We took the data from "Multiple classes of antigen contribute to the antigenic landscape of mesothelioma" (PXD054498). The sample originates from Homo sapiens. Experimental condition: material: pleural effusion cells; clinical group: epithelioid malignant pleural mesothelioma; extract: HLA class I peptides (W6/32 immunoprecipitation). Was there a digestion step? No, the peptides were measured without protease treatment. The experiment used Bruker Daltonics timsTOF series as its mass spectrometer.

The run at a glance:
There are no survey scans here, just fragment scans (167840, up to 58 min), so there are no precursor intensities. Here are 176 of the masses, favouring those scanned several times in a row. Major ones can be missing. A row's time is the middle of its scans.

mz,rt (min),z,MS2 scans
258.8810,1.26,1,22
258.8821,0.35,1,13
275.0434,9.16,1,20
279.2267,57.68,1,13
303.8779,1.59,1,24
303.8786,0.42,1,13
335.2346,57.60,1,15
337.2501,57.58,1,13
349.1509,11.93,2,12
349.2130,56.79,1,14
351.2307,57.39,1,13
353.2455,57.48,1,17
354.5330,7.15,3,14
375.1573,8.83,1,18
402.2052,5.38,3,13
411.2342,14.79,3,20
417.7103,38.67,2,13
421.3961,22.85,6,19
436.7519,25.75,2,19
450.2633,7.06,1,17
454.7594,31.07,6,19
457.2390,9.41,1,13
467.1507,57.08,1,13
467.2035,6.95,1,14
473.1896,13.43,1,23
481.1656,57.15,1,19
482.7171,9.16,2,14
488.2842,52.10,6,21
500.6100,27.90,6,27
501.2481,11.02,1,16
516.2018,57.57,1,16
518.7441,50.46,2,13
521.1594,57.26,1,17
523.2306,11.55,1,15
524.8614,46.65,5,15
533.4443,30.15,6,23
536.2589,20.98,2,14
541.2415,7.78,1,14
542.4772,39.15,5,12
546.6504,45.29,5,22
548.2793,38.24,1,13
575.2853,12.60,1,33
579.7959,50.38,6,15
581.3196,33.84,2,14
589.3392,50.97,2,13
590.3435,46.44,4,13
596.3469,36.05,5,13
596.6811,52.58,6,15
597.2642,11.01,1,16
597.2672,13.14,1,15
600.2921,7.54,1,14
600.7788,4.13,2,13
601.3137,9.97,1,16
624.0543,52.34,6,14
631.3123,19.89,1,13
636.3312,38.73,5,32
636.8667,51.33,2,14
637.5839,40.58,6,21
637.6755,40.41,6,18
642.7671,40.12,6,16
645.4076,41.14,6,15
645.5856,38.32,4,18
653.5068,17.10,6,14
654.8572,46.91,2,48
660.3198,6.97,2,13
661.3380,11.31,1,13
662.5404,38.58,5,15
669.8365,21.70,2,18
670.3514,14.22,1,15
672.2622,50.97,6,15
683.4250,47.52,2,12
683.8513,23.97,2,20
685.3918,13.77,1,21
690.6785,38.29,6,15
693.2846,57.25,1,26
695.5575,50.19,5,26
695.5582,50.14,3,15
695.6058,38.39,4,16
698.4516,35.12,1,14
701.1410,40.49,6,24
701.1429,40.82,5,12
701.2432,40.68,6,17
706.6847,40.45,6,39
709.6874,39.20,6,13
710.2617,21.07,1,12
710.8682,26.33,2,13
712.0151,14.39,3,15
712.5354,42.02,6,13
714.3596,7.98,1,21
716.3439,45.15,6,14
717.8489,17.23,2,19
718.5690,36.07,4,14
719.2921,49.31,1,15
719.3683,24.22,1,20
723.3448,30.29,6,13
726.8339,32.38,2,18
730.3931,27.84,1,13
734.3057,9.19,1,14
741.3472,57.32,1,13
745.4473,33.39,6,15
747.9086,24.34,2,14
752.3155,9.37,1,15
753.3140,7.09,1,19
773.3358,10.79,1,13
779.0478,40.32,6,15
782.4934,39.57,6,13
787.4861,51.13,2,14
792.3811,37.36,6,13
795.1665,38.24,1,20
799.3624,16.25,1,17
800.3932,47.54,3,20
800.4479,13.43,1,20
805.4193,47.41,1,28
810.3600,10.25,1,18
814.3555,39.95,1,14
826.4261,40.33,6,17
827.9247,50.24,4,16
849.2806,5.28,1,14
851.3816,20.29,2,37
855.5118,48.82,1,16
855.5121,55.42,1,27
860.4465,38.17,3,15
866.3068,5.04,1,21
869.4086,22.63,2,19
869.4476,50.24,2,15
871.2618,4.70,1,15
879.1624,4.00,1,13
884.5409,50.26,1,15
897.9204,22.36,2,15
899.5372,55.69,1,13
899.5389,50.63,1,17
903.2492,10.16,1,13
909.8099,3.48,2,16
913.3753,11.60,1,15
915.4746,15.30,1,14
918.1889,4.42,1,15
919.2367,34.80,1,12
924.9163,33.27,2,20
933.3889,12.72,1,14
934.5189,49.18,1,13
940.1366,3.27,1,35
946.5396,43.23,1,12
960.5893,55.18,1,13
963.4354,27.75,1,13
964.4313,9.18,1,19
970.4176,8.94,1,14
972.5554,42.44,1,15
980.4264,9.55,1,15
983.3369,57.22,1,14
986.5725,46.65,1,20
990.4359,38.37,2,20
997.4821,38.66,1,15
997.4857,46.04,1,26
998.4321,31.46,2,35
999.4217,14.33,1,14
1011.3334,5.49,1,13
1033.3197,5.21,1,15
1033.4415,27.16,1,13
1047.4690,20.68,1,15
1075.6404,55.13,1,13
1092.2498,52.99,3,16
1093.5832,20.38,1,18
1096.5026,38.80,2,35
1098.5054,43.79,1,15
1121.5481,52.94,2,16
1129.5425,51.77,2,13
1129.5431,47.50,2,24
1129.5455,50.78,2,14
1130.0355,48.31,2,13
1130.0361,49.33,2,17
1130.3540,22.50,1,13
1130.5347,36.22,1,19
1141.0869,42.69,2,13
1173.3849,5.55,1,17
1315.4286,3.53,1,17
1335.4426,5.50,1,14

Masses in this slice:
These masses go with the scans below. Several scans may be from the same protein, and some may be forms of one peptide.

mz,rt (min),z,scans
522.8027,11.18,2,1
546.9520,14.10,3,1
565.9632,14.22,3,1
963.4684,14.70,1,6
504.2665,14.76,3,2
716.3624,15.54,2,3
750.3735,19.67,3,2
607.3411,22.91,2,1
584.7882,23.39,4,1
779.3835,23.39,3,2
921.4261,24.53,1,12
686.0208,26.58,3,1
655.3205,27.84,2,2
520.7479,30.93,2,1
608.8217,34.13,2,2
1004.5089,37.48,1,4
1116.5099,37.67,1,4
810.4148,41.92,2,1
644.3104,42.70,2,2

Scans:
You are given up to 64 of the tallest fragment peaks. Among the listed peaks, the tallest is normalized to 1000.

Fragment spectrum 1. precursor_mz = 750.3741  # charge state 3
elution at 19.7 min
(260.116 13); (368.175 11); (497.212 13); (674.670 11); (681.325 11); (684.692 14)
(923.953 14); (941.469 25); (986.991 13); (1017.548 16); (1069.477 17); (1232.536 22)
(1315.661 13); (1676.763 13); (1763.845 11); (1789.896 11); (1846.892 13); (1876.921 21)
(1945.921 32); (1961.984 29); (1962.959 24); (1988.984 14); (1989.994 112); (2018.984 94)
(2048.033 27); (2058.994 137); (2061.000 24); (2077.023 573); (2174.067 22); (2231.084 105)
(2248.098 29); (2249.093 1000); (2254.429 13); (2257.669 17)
Assigned peaks: 260.116 [y3 +SPG], 1017.548 [y10], 941.469 [y17^2], 2018.984 [y18 +H], 368.175 [b3 +VMH], 497.212 [b4 +E], 681.325 [b6 +AL], 1069.477 [b9 +HNH], 1232.536 [b10 +Y], 1676.763 [b14], 1789.896 [b15 +L], 1876.921 [b16 +S], 1989.994 [b17 +L], 2077.023 [b18 +S], 2174.067 [b19 +P], 986.991 [b17-NH3^2], 2058.994 [b18-H2O], 1961.984 [a17], 2249.093 [precursor], 1962.959 [a17 isotope]
Proposed peptide: VMHEALHNHYTQKSLSLSPG, probability 99%
Source protein: Immunoglobulin gamma-1 heavy chain (P0DOX5)

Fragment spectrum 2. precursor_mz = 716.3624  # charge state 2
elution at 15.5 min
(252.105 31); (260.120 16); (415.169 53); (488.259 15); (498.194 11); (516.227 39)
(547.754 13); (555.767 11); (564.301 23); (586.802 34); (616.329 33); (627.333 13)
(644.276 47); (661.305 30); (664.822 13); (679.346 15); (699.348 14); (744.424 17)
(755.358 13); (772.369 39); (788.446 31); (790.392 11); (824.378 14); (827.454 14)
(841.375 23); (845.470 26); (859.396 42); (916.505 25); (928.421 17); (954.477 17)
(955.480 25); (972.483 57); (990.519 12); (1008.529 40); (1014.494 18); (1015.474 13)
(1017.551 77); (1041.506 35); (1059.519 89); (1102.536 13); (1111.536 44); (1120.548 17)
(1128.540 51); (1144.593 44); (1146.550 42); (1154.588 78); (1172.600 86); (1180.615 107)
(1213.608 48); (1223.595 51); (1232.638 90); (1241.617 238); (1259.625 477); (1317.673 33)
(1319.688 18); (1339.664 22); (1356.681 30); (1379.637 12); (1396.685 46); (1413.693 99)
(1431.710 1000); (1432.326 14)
Against scan 1, this peptide measures about 817.39 Da lighter. Shared peaks include scan 1's y3 and y10. Shifted by that mass: that scan's b16 to 1059.519 (b9 here), b17 to 1172.600 (b10 here), b18 to 1259.625 (b11 here), b19 to 1356.681 (b12 here).
Assigned peaks: 260.120 [y3 +SPG], 788.446 [y8], 916.505 [y9 +Q], 1017.551 [y10 +T], 1180.615 [y11 +Y], 1317.673 [y12 +H], 252.105 [b2 +NH], 415.169 [b3 +Y], 644.276 [b5 +TQ], 772.369 [b6 +K], 859.396 [b7 +S], 972.483 [b8 +L], 1059.519 [b9 +S], 1172.600 [b10 +L], 586.802 [b10^2], 1259.625 [b11 +S], 1356.681 [b12 +P], 954.477 [b8-H2O], 1041.506 [b9-H2O], 1154.588 [b10-H2O], 1241.617 [b11-H2O], 1339.664 [b12-NH3], 1144.593 [a10], 1431.710 [precursor]
Proposed peptide: NHYTQKSLSLSPG, probability 99%
Source protein: Immunoglobulin gamma-1 heavy chain (P0DOX5)

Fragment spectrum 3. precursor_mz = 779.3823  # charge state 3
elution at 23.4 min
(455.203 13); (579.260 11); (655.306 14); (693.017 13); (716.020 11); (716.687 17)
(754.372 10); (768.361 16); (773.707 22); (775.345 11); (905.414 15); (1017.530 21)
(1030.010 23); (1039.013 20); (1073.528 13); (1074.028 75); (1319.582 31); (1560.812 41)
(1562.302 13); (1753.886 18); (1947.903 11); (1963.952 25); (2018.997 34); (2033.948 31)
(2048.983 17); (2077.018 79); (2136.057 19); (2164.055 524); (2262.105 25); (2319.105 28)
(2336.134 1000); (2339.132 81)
Compared with scan 1, the neutral mass is about 87.02 Da heavier. Recurring here: that scan's y10 and y18. Shifted by that mass: that scan's b3 to 455.203 (b4 here), b6 to 768.361 (b7 here), b10 to 1319.582 (b11 here), b16 to 1963.952 (b17 here), b17 to 2077.018 (b18 here).
Assigned peaks: 1017.530 [y10], 2018.997 [y18], 455.203 [b4], 768.361 [b7 +EAL], 905.414 [b8 +H], 1319.582 [b11 +NHY], 1963.952 [b17], 2077.018 [b18 +L], 1039.013 [b18^2], 2164.055 [b19 +S], 1030.010 [b18-H2O^2], 1073.528 [b19-H2O^2], 1074.028 [b19-NH3^2], 2136.057 [a19], 773.707 [precursor-NH3^3], 2336.134 [precursor]
Proposed peptide: SVMHEALHNHYTQKSLSLSPG, probability 90%
Source protein: Immunoglobulin gamma-1 heavy chain (P0DOX5)

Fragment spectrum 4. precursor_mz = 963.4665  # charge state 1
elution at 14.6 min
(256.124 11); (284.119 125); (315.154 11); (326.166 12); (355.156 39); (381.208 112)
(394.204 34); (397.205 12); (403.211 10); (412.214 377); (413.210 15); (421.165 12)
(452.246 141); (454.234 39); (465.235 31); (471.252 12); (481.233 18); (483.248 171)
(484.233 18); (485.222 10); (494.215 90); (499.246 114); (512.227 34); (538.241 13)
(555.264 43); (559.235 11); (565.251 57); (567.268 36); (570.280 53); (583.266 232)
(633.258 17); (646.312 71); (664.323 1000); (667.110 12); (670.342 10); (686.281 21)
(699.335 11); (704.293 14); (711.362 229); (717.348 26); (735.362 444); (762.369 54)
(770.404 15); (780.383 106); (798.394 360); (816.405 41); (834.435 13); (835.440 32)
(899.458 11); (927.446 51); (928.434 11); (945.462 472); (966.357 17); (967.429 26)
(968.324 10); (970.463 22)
Assigned peaks: 381.208 [y3 +KSF], 452.246 [y4 +A], 567.268 [y5 +D], 664.323 [y6 +P], 735.362 [y7 +A], 834.435 [y8 +V], 397.205 [b4], 512.227 [b5 +D], 583.266 [b6 +A], 711.362 [b7 +K], 798.394 [b8 +S], 646.312 [y6-H2O], 717.348 [y7-H2O], 816.405 [y8-H2O], 494.215 [b5-H2O], 565.251 [b6-H2O], 780.383 [b8-H2O], 484.233 [a5], 555.264 [a6], 770.404 [a8], 945.462 [precursor-H2O], 284.119 [int(APD)], 355.156 [int(APDA)], 412.214 [int(PDAK)], 499.246 [int(PDAKS)], 413.210 [int(PDAK) isotope]
Proposed peptide: EVAPDAKSF, probability 99%
Source protein: Galectin-1 (LGALS1, P09382)

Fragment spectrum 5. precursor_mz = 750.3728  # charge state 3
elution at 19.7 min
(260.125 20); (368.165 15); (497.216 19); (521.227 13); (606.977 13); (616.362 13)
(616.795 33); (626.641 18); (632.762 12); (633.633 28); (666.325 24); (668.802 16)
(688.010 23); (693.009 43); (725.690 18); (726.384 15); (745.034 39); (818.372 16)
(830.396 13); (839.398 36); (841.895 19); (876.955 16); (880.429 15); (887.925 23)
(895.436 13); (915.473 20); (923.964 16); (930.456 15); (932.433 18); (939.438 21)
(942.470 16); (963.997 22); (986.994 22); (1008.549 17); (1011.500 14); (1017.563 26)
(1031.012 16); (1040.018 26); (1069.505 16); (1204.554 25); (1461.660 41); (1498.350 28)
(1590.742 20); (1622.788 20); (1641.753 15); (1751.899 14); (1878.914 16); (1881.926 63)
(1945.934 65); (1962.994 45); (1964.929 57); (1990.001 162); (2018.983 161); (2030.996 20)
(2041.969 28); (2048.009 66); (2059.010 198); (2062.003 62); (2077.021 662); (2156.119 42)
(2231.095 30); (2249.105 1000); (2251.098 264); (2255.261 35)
The same precursor as scan 1 and at about the same time. Shared peaks include scan 1's b3, b4, b17, b18, y10 and y18.
Assigned peaks: 260.125 [y3 +SPG], 1017.563 [y10], 876.955 [y16^2], 1881.926 [y17 +E], 2018.983 [y18 +H], 368.165 [b3 +VMH], 497.216 [b4 +E], 818.372 [b7 +ALH], 932.433 [b8 +N], 1069.505 [b9 +H], 616.795 [b10^2 +Y], 1461.660 [b12 +TQ], 895.436 [b15^2 +KSL], 1990.001 [b17 +SL], 2077.021 [b18 +S], 830.396 [b14-NH3^2], 930.456 [b16-NH3^2], 986.994 [b17-NH3^2], 2059.010 [b18-H2O], 2156.119 [b19-H2O], 2249.105 [precursor]
Proposed peptide: VMHEALHNHYTQKSLSLSPG, probability 99%
Source protein: Immunoglobulin gamma-1 heavy chain (P0DOX5)

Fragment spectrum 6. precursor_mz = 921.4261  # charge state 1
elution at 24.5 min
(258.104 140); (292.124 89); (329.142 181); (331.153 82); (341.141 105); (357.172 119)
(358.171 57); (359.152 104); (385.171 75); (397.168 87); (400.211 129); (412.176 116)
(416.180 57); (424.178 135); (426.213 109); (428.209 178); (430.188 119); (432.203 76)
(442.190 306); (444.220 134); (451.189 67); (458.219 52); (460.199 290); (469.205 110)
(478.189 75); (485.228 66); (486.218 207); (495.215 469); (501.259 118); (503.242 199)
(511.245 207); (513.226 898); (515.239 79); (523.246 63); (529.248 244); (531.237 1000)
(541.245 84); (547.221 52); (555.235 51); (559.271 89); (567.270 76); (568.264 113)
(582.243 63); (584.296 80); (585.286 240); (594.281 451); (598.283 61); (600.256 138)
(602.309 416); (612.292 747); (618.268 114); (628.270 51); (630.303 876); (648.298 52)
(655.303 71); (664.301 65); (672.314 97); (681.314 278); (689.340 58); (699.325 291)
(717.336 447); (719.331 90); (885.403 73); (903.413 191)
Assigned peaks: 292.124 [y2 +SW], 648.298 [y6], 719.331 [y7 +A], 460.199 [b5], 531.237 [b6 +A], 630.303 [b7 +V], 717.336 [b8 +S], 444.220 [y4-H2O], 442.190 [b5-H2O], 513.226 [b6-H2O], 612.292 [b7-H2O], 699.325 [b8-H2O], 432.203 [a5], 503.242 [a6], 602.309 [a7], 689.340 [a8], 903.413 [precursor-H2O], 258.104 [int(AGE)], 329.142 [int(AGEA)], 357.172 [int(GEAV)], 359.152 [int(TAGE)], 358.171 [int(GEAV) isotope]
Proposed peptide: TTAGEAVSW, probability 99%
Source protein: Transmembrane protein 41B (TMEM41B, Q5BJD5)

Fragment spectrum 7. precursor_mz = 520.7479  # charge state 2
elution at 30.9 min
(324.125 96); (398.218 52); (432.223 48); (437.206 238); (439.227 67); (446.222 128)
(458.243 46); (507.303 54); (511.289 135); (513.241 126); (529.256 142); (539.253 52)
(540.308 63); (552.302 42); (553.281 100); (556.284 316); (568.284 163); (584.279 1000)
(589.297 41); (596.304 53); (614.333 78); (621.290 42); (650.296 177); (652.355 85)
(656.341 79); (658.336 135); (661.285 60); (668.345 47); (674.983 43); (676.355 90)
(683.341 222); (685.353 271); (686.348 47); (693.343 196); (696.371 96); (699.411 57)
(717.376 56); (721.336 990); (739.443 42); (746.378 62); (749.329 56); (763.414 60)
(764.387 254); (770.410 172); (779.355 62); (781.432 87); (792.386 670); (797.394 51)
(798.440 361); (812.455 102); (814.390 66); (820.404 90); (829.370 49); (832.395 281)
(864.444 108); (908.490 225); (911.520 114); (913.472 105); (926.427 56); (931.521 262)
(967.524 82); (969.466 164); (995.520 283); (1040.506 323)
Assigned peaks: 717.376 [y6], 832.395 [y7 +D], 969.466 [y8 +H], 324.125 [b3 +AHD], 437.206 [b4 +L], 584.279 [b5 +F], 721.336 [b6 +H], 792.386 [b7 +A], 446.222 [b8^2 +V], 814.390 [y7-H2O], 556.284 [a5], 693.343 [a6], 764.387 [a7], 398.218 [int(LFH)], 513.241 [int(HDLF)]
Proposed peptide: AHDLFHAVM, probability 99%
Source protein: Vacuolar protein sorting-associated protein 52 homolog (VPS52, Q8N1B4)

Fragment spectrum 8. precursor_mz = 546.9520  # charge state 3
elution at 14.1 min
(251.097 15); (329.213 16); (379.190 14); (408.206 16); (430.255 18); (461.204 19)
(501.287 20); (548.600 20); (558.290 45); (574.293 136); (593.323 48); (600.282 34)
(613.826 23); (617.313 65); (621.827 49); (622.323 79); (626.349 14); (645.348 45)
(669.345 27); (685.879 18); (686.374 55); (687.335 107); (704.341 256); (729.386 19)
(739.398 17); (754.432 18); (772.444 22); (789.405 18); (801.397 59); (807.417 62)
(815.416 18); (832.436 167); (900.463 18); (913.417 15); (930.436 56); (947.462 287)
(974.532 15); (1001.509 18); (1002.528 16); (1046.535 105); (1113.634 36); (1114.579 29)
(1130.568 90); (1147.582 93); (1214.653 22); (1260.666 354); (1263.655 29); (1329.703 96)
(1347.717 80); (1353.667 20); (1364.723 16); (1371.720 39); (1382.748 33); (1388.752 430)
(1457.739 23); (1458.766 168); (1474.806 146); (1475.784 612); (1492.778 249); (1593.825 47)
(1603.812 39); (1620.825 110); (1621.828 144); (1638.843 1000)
Assigned peaks: 461.204 [y3 +WQQ], 617.313 [y4 +R], 704.341 [y5 +S], 832.436 [y6 +K], 947.462 [y7 +D], 1046.535 [y8 +V], 1147.582 [y9 +T], 574.293 [y9^2], 1260.666 [y10 +L], 1388.752 [y11 +K], 1475.784 [y12 +S], 251.097 [b2 +YS], 379.190 [b3 +K], 593.323 [b5 +LT], 807.417 [b7 +VD], 1364.723 [b11], 1492.778 [b12 +Q], 600.282 [y4-NH3], 815.416 [y6-NH3], 408.206 [y6-NH3^2], 930.436 [y7-NH3], 621.827 [y10-H2O^2], 622.323 [y10-NH3^2], 1371.720 [y11-NH3], 685.879 [y11-H2O^2], 686.374 [y11-NH3^2], 1458.766 [y12-NH3], 729.386 [y12-H2O^2], 789.405 [b7-H2O], 1638.843 [precursor], 329.213 [int(SKL)]
Proposed peptide: YSKLTVDKSRWQQ, probability 99%
Source protein: Immunoglobulin gamma-1 heavy chain (P0DOX5) (or a close relative)

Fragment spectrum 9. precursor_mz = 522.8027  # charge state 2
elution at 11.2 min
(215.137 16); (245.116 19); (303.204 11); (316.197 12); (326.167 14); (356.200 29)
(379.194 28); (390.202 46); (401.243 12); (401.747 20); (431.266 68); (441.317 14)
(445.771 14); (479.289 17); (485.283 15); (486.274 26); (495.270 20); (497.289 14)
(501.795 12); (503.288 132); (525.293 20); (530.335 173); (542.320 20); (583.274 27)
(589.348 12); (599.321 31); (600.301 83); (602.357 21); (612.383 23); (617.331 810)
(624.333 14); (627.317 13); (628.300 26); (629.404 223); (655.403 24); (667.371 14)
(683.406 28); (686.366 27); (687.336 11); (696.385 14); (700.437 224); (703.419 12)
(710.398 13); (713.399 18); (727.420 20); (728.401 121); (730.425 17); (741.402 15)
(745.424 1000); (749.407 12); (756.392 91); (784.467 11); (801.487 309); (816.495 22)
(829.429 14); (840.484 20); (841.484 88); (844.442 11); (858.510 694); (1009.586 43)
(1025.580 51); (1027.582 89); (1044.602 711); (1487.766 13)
Assigned peaks: 390.202 [y3 +QSR], 503.288 [y4 +L], 617.331 [y5 +N], 745.424 [y6 +K], 858.510 [y7 +I], 479.289 [y8^2 +V], 542.320 [b5], 655.403 [b6 +L], 245.116 [y2-NH3], 485.283 [y4-H2O], 599.321 [y5-H2O], 600.301 [y5-NH3], 727.420 [y6-H2O], 728.401 [y6-NH3], 840.484 [y7-H2O], 841.484 [y7-NH3], 525.293 [b5-NH3], 1044.602 [precursor]
Proposed peptide: SVIKNLQSR, probability 90%
Source protein: Telomere-associated protein RIF1 (RIF1, Q5UIP0)
Probably co-isolated: ELTAVVQKR (2+), giving 431.266 [y3], 530.335 [y4], 629.404 [y5], 700.437 [y6], 741.402 [b7], 801.487 [y7]

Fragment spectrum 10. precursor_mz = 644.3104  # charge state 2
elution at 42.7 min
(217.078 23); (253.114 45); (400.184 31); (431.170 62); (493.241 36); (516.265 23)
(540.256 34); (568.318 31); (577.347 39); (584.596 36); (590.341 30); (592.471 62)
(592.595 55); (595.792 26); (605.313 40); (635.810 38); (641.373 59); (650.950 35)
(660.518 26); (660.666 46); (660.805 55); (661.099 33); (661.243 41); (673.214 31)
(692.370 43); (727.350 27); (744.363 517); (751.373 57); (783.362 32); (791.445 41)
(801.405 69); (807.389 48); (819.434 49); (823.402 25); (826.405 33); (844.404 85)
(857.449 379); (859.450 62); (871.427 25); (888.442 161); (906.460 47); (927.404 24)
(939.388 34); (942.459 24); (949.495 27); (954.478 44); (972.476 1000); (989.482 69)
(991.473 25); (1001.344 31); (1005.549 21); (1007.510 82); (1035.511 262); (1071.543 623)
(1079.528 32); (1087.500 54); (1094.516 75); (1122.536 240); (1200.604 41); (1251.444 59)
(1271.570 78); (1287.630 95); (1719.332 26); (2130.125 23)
Assigned peaks: 253.114 [y2 +SF], 400.184 [y3 +F], 744.363 [y6 +TRS], 857.449 [y7 +L], 972.476 [y8 +D], 1071.543 [y9 +V], 1200.604 [y10 +E], 217.078 [b2 +SE], 431.170 [b4 +VD], 801.405 [b7 +LTR], 888.442 [b8 +S], 1035.511 [b9 +F], 1122.536 [b10 +S], 727.350 [y6-NH3], 954.478 [y8-H2O], 871.427 [b8-NH3], 1007.510 [a9], 635.810 [precursor-NH3^2], 1287.630 [precursor]
Proposed peptide: SEVDLTRSFSF, probability 99%
Source protein: GMP reductase 2 (GMPR2, Q9P2T1)

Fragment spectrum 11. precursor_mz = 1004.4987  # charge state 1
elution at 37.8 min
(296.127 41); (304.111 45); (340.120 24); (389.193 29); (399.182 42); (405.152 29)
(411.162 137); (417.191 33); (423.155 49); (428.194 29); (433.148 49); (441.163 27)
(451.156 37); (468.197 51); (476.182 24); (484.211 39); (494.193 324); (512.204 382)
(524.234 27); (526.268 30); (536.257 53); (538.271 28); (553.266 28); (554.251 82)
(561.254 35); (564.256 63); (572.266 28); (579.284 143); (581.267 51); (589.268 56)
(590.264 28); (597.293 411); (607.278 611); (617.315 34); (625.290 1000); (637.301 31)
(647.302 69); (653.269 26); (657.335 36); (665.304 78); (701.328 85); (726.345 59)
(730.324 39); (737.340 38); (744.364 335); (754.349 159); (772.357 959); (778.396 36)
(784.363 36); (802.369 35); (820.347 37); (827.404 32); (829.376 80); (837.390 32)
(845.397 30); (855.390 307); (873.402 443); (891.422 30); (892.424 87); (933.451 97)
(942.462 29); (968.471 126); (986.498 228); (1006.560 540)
Assigned peaks: 933.451 [y8], 296.127 [b3 +AHS], 411.162 [b4 +D], 512.204 [b5 +T], 625.290 [b6 +L], 772.357 [b7 +F], 873.402 [b8 +T], 778.396 [y7-H2O], 494.193 [b5-H2O], 607.278 [b6-H2O], 754.349 [b7-H2O], 855.390 [b8-H2O], 484.211 [a5], 597.293 [a6], 744.364 [a7], 845.397 [a8], 986.498 [precursor-H2O], 304.111 [int(SDT)], 340.120 [int(HSD)], 417.191 [int(SDTL)], 441.163 [int(HSDT)]
Proposed peptide: AHSDTLFTI, probability 99%
Source protein: Telomere-associated protein RIF1 (RIF1, Q5UIP0)

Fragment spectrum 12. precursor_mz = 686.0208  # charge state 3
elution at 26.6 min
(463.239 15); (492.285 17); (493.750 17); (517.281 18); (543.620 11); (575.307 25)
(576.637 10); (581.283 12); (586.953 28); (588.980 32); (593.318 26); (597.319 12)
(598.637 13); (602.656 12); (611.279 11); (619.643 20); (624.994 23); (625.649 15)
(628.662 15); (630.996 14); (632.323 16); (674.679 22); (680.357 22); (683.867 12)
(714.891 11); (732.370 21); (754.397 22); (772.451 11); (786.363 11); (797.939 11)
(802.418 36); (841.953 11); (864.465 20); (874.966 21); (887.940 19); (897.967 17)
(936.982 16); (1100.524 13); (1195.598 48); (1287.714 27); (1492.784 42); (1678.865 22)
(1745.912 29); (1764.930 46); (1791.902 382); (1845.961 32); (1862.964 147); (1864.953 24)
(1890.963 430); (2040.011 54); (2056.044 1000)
Assigned peaks: 732.370 [y12^2], 602.656 [y15^3 +KLT], 492.285 [b4], 593.318 [b5 +T], 1492.784 [b12], 1791.902 [b15 +QGN], 1890.963 [b16 +V], 575.307 [b5-H2O], 802.418 [b13-NH3^2], 887.940 [b15-NH3^2], 936.982 [b16-H2O^2], 1862.964 [a16], 680.357 [precursor-NH3^3], 2056.044 [precursor]
Proposed peptide: YSKLTVDKSRWQQGNVF, probability 90%
Source protein: Immunoglobulin gamma-1 heavy chain (P0DOX5) (or a close relative)

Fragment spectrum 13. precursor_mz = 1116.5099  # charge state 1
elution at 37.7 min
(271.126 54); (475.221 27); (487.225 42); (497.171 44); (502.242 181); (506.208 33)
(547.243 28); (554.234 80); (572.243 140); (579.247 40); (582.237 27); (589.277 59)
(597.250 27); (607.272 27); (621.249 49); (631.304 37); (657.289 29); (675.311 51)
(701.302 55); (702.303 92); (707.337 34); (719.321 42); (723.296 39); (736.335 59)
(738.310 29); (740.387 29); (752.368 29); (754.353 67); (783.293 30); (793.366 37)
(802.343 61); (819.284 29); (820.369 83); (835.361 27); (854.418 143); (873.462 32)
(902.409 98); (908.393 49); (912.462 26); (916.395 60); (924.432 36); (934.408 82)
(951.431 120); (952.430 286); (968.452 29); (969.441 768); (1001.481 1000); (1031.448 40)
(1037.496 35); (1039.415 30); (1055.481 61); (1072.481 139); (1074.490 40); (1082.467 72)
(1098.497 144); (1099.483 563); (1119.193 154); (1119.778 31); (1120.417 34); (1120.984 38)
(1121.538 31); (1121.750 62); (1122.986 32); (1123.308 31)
Assigned peaks: 902.409 [y7], 1001.481 [y8 +V], 502.242 [b4], 589.277 [b5 +S], 736.335 [b6 +F], 951.431 [b8 +TN], 754.353 [y6-NH3], 572.243 [b5-NH3], 719.321 [b6-NH3], 820.369 [b7-NH3], 934.408 [b8-NH3], 1098.497 [precursor-H2O], 1099.483 [precursor-NH3]
Proposed peptide: DVMRSFTNF, probability 99%
Source protein: Vacuolar protein sorting-associated protein 52 homolog (VPS52, Q8N1B4)

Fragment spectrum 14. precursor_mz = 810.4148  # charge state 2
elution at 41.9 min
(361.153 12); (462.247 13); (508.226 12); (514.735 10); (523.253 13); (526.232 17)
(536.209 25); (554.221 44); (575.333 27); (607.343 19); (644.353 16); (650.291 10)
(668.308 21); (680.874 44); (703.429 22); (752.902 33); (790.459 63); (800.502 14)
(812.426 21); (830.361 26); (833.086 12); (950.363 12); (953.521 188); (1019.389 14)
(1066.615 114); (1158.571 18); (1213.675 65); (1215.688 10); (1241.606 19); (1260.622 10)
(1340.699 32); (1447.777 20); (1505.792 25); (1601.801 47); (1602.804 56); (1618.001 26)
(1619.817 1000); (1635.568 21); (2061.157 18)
Assigned peaks: 462.247 [y4], 575.333 [y5 +L], 703.429 [y6 +K], 790.459 [y7 +S], 953.521 [y8 +Y], 1066.615 [y9 +L], 1213.675 [y10 +F], 607.343 [y10^2], 680.874 [y11^2 +F], 1447.777 [y12 +S], 752.902 [y13^2 +G], 554.221 [b5], 830.361 [b7 +LY], 523.253 [b9^2 +SK], 1158.571 [b10 +L], 536.209 [b5-H2O], 514.735 [b9-NH3^2], 1241.606 [b11-H2O], 1340.699 [b12-H2O], 526.232 [a5], 1619.817 [precursor]
Proposed peptide: DGSFFLYSKLTVDK, probability 99%
Source protein: Immunoglobulin gamma-1 heavy chain (P0DOX5) (or a close relative)

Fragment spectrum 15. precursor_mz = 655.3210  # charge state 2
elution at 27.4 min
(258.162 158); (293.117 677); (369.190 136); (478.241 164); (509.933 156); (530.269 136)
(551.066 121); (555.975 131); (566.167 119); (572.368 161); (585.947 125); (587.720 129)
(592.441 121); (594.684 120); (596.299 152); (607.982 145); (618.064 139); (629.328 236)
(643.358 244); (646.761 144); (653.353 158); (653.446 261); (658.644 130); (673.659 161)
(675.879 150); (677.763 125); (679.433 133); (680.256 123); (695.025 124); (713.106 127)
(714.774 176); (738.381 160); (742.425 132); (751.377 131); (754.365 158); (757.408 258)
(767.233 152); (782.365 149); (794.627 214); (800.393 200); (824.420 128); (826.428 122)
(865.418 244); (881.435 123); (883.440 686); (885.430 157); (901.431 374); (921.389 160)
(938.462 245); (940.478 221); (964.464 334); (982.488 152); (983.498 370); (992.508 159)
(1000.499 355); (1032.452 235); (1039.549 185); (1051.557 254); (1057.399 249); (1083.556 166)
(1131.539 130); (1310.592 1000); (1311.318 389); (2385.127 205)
Assigned peaks: 824.420 [y6], 938.462 [y7 +N], 901.431 [b7], 1000.499 [b8 +V], 596.299 [b5-H2O], 982.488 [b8-H2O], 530.269 [int(NKWT)]
Proposed peptide: EEINKWTVQY, probability 99%
Source protein: Tyrosine-protein phosphatase non-receptor type 9 (PTPN9, P43378)

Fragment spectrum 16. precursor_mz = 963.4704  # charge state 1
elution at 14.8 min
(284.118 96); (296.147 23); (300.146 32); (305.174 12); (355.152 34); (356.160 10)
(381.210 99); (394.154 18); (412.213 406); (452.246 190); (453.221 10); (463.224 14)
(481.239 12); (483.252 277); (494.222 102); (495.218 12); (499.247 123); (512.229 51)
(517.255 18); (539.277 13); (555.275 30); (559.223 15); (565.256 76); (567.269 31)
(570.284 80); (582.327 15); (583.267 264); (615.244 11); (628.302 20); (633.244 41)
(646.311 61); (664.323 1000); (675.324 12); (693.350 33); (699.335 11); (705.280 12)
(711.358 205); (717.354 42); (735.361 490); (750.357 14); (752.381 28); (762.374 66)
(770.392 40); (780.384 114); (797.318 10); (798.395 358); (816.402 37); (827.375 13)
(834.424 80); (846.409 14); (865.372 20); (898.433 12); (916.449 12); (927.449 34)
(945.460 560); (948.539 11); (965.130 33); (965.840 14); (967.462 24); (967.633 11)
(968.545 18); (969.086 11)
The same precursor as scan 4 and at about the same time. Recurring here: that scan's b7, b8, y3, y4, y5, y6, y7 and y8.
Assigned peaks: 381.210 [y3 +KSF], 452.246 [y4 +A], 567.269 [y5 +D], 664.323 [y6 +P], 735.361 [y7 +A], 834.424 [y8 +V], 512.229 [b5], 583.267 [b6 +A], 711.358 [b7 +K], 798.395 [b8 +S], 646.311 [y6-H2O], 717.354 [y7-H2O], 494.222 [b5-H2O], 565.256 [b6-H2O], 693.350 [b7-H2O], 780.384 [b8-H2O], 555.275 [a6], 770.392 [a8], 945.460 [precursor-H2O], 284.118 [int(APD)], 355.152 [int(APDA)], 412.213 [int(PDAK)], 499.247 [int(PDAKS)], 356.160 [int(APDA) isotope], 495.218 [b5-H2O isotope]
Proposed peptide: EVAPDAKSF, probability 99%
Source protein: Galectin-1 (LGALS1, P09382)

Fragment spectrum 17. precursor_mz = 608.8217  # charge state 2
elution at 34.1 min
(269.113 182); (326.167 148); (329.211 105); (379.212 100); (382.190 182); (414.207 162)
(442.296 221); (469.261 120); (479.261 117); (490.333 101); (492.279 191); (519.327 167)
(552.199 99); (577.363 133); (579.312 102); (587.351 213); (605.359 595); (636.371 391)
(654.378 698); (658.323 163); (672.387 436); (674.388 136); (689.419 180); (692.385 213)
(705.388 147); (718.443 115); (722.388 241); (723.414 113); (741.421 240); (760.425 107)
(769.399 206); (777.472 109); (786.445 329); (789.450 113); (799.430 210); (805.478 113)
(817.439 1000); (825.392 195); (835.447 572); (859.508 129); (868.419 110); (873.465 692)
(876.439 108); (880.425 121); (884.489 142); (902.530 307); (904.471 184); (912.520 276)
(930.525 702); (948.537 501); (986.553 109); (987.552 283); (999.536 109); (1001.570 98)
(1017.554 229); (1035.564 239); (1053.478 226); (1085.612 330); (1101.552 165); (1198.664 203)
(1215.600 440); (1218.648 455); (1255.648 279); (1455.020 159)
Assigned peaks: 269.113 [y2 +SY], 382.190 [y3 +L], 658.323 [y5 +IY], 786.445 [y6 +K], 873.465 [y7 +S], 986.553 [y8 +L], 672.387 [b6], 835.447 [b7 +Y], 948.537 [b8 +L], 1035.564 [b9 +S], 769.399 [y6-NH3], 326.167 [b3-H2O], 654.378 [b6-H2O], 817.439 [b7-H2O], 930.525 [b8-H2O], 1017.554 [b9-H2O], 329.211 [int(LSK)], 442.296 [int(LSKI)], 492.279 [int(SKIY)]
Proposed peptide: ETLSKIYLSY, probability 99%
Source protein: Vacuolar protein sorting-associated protein 52 homolog (VPS52, Q8N1B4)

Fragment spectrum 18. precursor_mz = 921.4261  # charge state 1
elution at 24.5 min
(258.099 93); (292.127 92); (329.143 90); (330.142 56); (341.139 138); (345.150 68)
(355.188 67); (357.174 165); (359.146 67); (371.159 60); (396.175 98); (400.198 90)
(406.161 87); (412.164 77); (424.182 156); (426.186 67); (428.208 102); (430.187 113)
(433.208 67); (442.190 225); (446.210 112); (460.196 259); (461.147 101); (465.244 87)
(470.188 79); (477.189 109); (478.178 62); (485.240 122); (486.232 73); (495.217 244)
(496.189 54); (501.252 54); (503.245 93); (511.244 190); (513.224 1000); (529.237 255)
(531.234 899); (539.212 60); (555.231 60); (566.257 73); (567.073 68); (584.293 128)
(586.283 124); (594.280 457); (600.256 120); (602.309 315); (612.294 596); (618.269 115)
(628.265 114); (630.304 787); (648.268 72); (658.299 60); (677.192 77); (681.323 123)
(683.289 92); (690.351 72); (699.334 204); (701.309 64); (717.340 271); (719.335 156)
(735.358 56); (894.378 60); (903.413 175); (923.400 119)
The same precursor as scan 6 and at about the same time. The peaks in common include scan 6's b5, b6, b7, b8, y2 and y7.
Assigned peaks: 292.127 [y2 +SW], 719.335 [y7], 460.196 [b5], 531.234 [b6 +A], 630.304 [b7 +V], 717.340 [b8 +S], 701.309 [y7-H2O], 442.190 [b5-H2O], 513.224 [b6-H2O], 612.294 [b7-H2O], 699.334 [b8-H2O], 503.245 [a6], 602.309 [a7], 903.413 [precursor-H2O], 329.143 [int(AGEA)], 357.174 [int(GEAV)]
Proposed peptide: TTAGEAVSW, probability 99%
Source protein: Transmembrane protein 41B (TMEM41B, Q5BJD5)

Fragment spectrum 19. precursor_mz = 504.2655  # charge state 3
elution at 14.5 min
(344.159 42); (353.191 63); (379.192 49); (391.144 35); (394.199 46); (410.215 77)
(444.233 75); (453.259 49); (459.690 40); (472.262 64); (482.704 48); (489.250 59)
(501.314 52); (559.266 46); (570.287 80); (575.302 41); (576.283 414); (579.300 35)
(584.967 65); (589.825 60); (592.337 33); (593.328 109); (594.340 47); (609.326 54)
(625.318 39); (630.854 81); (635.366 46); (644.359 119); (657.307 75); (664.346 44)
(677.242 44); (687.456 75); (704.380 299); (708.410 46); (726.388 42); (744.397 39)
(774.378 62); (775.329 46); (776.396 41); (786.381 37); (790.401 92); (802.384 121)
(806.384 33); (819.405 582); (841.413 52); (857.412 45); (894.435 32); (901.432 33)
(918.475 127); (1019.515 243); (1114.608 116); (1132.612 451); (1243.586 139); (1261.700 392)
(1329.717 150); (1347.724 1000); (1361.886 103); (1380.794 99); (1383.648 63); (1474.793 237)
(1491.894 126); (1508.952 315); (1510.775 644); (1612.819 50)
Relative to scan 8, the neutral mass is about 128.06 Da lighter. Recurring here: scan 8's b3 and b5. Moved by the same mass: scan 8's y4 to 489.250 (y3 here), y5 to 576.283 (y4 here), y6 to 704.380 (y5 here), y7 to 819.405 (y6 here), y8 to 918.475 (y7 here).
Assigned peaks: 489.250 [y3 +RWQ], 576.283 [y4 +S], 704.380 [y5 +K], 819.405 [y6 +D], 410.215 [y6^2], 918.475 [y7 +V], 1019.515 [y8 +T], 1132.612 [y9 +L], 630.854 [y10^2 +K], 1347.724 [y11 +S], 379.192 [b3 +YSK], 593.328 [b5 +LT], 589.825 [b10^2], 559.266 [y4-NH3], 802.384 [y6-NH3], 901.432 [y7-NH3], 1114.608 [y9-H2O], 1329.717 [y11-H2O], 575.302 [b5-H2O], 790.401 [b7-NH3], 1510.775 [precursor], 594.340 [b5 isotope]
Proposed peptide: YSKLTVDKSRWQ, probability 99%
Source protein: Immunoglobulin gamma-1 heavy chain (P0DOX5) (or a close relative)

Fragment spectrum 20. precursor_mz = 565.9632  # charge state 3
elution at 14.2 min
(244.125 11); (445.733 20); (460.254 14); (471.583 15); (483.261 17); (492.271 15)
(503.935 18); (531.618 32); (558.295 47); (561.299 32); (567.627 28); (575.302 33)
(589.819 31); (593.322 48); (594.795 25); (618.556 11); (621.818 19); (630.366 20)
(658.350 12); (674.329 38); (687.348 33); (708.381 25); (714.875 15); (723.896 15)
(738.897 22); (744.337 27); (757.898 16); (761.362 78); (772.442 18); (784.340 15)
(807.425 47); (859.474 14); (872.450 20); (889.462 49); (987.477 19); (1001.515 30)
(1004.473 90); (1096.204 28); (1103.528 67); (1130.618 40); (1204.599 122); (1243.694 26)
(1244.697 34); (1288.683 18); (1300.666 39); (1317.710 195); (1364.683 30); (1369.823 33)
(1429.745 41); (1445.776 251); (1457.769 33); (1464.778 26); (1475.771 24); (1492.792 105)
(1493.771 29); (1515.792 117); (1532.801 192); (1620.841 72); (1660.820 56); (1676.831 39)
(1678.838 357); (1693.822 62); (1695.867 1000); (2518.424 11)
Relative to scan 8, this peptide measures about 57.03 Da heavier. Recurring here: scan 8's b5, b7 and b12. Moved by the same mass: scan 8's y5 to 761.362 (y6 here), y6 to 889.462 (y7 here), y7 to 1004.473 (y8 here), y9 to 1204.599 (y10 here), y10 to 1317.710 (y11 here).
Assigned peaks: 674.329 [y5], 761.362 [y6 +S], 889.462 [y7 +K], 1004.473 [y8 +D], 1103.528 [y9 +V], 1204.599 [y10 +T], 1317.710 [y11 +L], 1445.776 [y12 +K], 1532.801 [y13 +S], 492.271 [b4], 593.322 [b5 +T], 807.425 [b7 +VD], 589.819 [b10^2 +KSR], 1364.683 [b11 +W], 1492.792 [b12 +Q], 1620.841 [b13 +Q], 744.337 [y6-NH3], 872.450 [y7-NH3], 987.477 [y8-NH3], 1300.666 [y11-NH3], 714.875 [y12-NH3^2], 1515.792 [y13-NH3], 757.898 [y13-H2O^2], 575.302 [b5-H2O], 1475.771 [b12-NH3], 1464.778 [a12], 1695.867 [precursor], 244.125 [int(DK)], 1493.771 [b12 isotope]
Proposed peptide: YSKLTVDKSRWQQG, probability 99%
Source protein: Immunoglobulin gamma-1 heavy chain (P0DOX5) (or a close relative)

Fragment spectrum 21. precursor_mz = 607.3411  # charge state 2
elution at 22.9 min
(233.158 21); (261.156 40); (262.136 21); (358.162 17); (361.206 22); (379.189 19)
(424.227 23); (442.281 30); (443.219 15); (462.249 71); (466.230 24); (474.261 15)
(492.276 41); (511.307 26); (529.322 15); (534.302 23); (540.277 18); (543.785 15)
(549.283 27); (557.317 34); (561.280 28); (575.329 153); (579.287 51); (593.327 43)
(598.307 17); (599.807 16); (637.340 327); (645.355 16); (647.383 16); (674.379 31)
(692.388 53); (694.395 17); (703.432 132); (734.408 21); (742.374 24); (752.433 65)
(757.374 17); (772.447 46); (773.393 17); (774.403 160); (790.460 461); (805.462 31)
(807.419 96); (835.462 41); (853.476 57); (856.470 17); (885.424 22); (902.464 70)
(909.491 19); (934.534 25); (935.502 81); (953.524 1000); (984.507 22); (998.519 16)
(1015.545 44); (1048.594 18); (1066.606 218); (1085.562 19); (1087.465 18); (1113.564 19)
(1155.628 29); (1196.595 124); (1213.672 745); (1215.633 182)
Against scan 14, the neutral mass is about 406.15 Da lighter. Shared peaks include scan 14's y4, y5, y6, y7, y8 and y9. Moved by the same mass: scan 14's b10 to 752.433 (b6 here).
Assigned peaks: 262.136 [y2 +DK], 361.206 [y3 +V], 462.249 [y4 +T], 575.329 [y5 +L], 703.432 [y6 +K], 790.460 [y7 +S], 953.524 [y8 +Y], 1066.606 [y9 +L], 261.156 [b2 +FL], 424.227 [b3 +Y], 752.433 [b6 +SKL], 853.476 [b7 +T], 534.302 [b9^2 +VD], 557.317 [y5-H2O], 772.447 [y7-H2O], 1048.594 [y9-H2O], 734.408 [b6-H2O], 835.462 [b7-H2O], 934.534 [b8-H2O], 935.502 [b8-NH3], 233.158 [a2], 1213.672 [precursor], 379.189 [int(YSK)], 492.276 [int(LYSK)]
Proposed peptide: FLYSKLTVDK, probability 99%
Source protein: Immunoglobulin gamma-1 heavy chain (P0DOX5) (or a close relative)

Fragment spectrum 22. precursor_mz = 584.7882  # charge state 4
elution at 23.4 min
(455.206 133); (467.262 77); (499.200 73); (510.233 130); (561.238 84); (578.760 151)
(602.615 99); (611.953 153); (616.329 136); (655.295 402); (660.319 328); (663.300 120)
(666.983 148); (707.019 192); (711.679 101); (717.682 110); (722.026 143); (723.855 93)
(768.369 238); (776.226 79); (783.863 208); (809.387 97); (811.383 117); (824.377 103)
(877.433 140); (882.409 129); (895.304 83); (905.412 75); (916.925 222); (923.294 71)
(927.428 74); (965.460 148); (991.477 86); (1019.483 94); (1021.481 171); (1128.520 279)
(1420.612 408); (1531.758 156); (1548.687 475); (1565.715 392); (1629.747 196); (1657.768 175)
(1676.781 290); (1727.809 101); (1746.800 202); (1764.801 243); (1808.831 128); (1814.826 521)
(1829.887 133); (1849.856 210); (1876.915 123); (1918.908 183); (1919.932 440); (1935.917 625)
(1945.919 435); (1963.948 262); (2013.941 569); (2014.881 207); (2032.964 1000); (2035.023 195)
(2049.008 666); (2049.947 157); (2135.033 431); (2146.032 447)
Same neutral mass as scan 3, in a different charge state and at about the same time. The peaks in common include that scan's b4, b7, b8 and b17.
Assigned peaks: 455.206 [b4], 655.295 [b6 +EA], 768.369 [b7 +L], 905.412 [b8 +H], 1019.483 [b9 +N], 510.233 [b9^2], 578.760 [b10^2 +H], 660.319 [b11^2 +Y], 1420.612 [b12 +T], 1548.687 [b13 +Q], 1676.781 [b14 +K], 882.409 [b15^2 +S], 1876.915 [b16 +L], 1963.948 [b17 +S], 722.026 [b19^3 +LS], 1746.800 [b15-NH3], 1945.919 [b17-H2O], 2146.032 [b19-H2O], 877.433 [a8], 991.477 [a9]
Proposed peptide: SVMHEALHNHYTQKSLSLSPG, probability 99%
Source protein: Immunoglobulin gamma-1 heavy chain (P0DOX5)

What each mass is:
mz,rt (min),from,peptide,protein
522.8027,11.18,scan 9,SVIKNLQSR,RIF1
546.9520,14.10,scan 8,YSKLTVDKSRWQQ,Immunoglobulin gamma-1 heavy chain (P0DOX5) (or a close relative)
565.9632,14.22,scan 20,YSKLTVDKSRWQQG,Immunoglobulin gamma-1 heavy chain (P0DOX5) (or a close relative)
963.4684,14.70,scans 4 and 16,EVAPDAKSF,LGALS1
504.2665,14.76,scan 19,YSKLTVDKSRWQ,Immunoglobulin gamma-1 heavy chain (P0DOX5) (or a close relative)
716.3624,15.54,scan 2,NHYTQKSLSLSPG,Immunoglobulin gamma-1 heavy chain (P0DOX5)
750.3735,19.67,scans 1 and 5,VMHEALHNHYTQKSLSLSPG,Immunoglobulin gamma-1 heavy chain (P0DOX5)
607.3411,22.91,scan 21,FLYSKLTVDK,Immunoglobulin gamma-1 heavy chain (P0DOX5) (or a close relative)
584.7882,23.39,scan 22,SVMHEALHNHYTQKSLSLSPG,Immunoglobulin gamma-1 heavy chain (P0DOX5)
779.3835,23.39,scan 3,SVMHEALHNHYTQKSLSLSPG,Immunoglobulin gamma-1 heavy chain (P0DOX5)
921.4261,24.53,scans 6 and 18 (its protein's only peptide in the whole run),TTAGEAVSW,TMEM41B (rests on one peptide)
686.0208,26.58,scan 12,YSKLTVDKSRWQQGNVF,Immunoglobulin gamma-1 heavy chain (P0DOX5) (or a close relative)
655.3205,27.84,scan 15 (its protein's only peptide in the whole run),EEINKWTVQY,PTPN9 (rests on one peptide)
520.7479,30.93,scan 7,AHDLFHAVM,VPS52
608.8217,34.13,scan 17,ETLSKIYLSY,VPS52
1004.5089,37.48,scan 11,AHSDTLFTI,RIF1
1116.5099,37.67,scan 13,DVMRSFTNF,VPS52
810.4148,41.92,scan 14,DGSFFLYSKLTVDK,Immunoglobulin gamma-1 heavy chain (P0DOX5) (or a close relative)
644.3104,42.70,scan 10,SEVDLTRSFSF,GMPR2

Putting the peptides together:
- Scans 1, 2, 3, 5, 8, 12, 14, 19, 20, 21 and 22: 9 peptides of Immunoglobulin gamma-1 heavy chain (P0DOX5). These scans cover residues 403-425 and 428-448 of its 449 residues. 6 of the peptides could also come from a close relative.
- Scans 7, 13 and 17: 3 peptides of Vacuolar protein sorting-associated protein 52 homolog (VPS52, Q8N1B4). These scans cover residues 290-299, 411-419 and 659-667 of its 723 residues.
- Scans 9 and 11: 2 peptides of Telomere-associated protein RIF1 (RIF1, Q5UIP0). These scans cover residues 822-830 and 2454-2462 of its 2472 residues.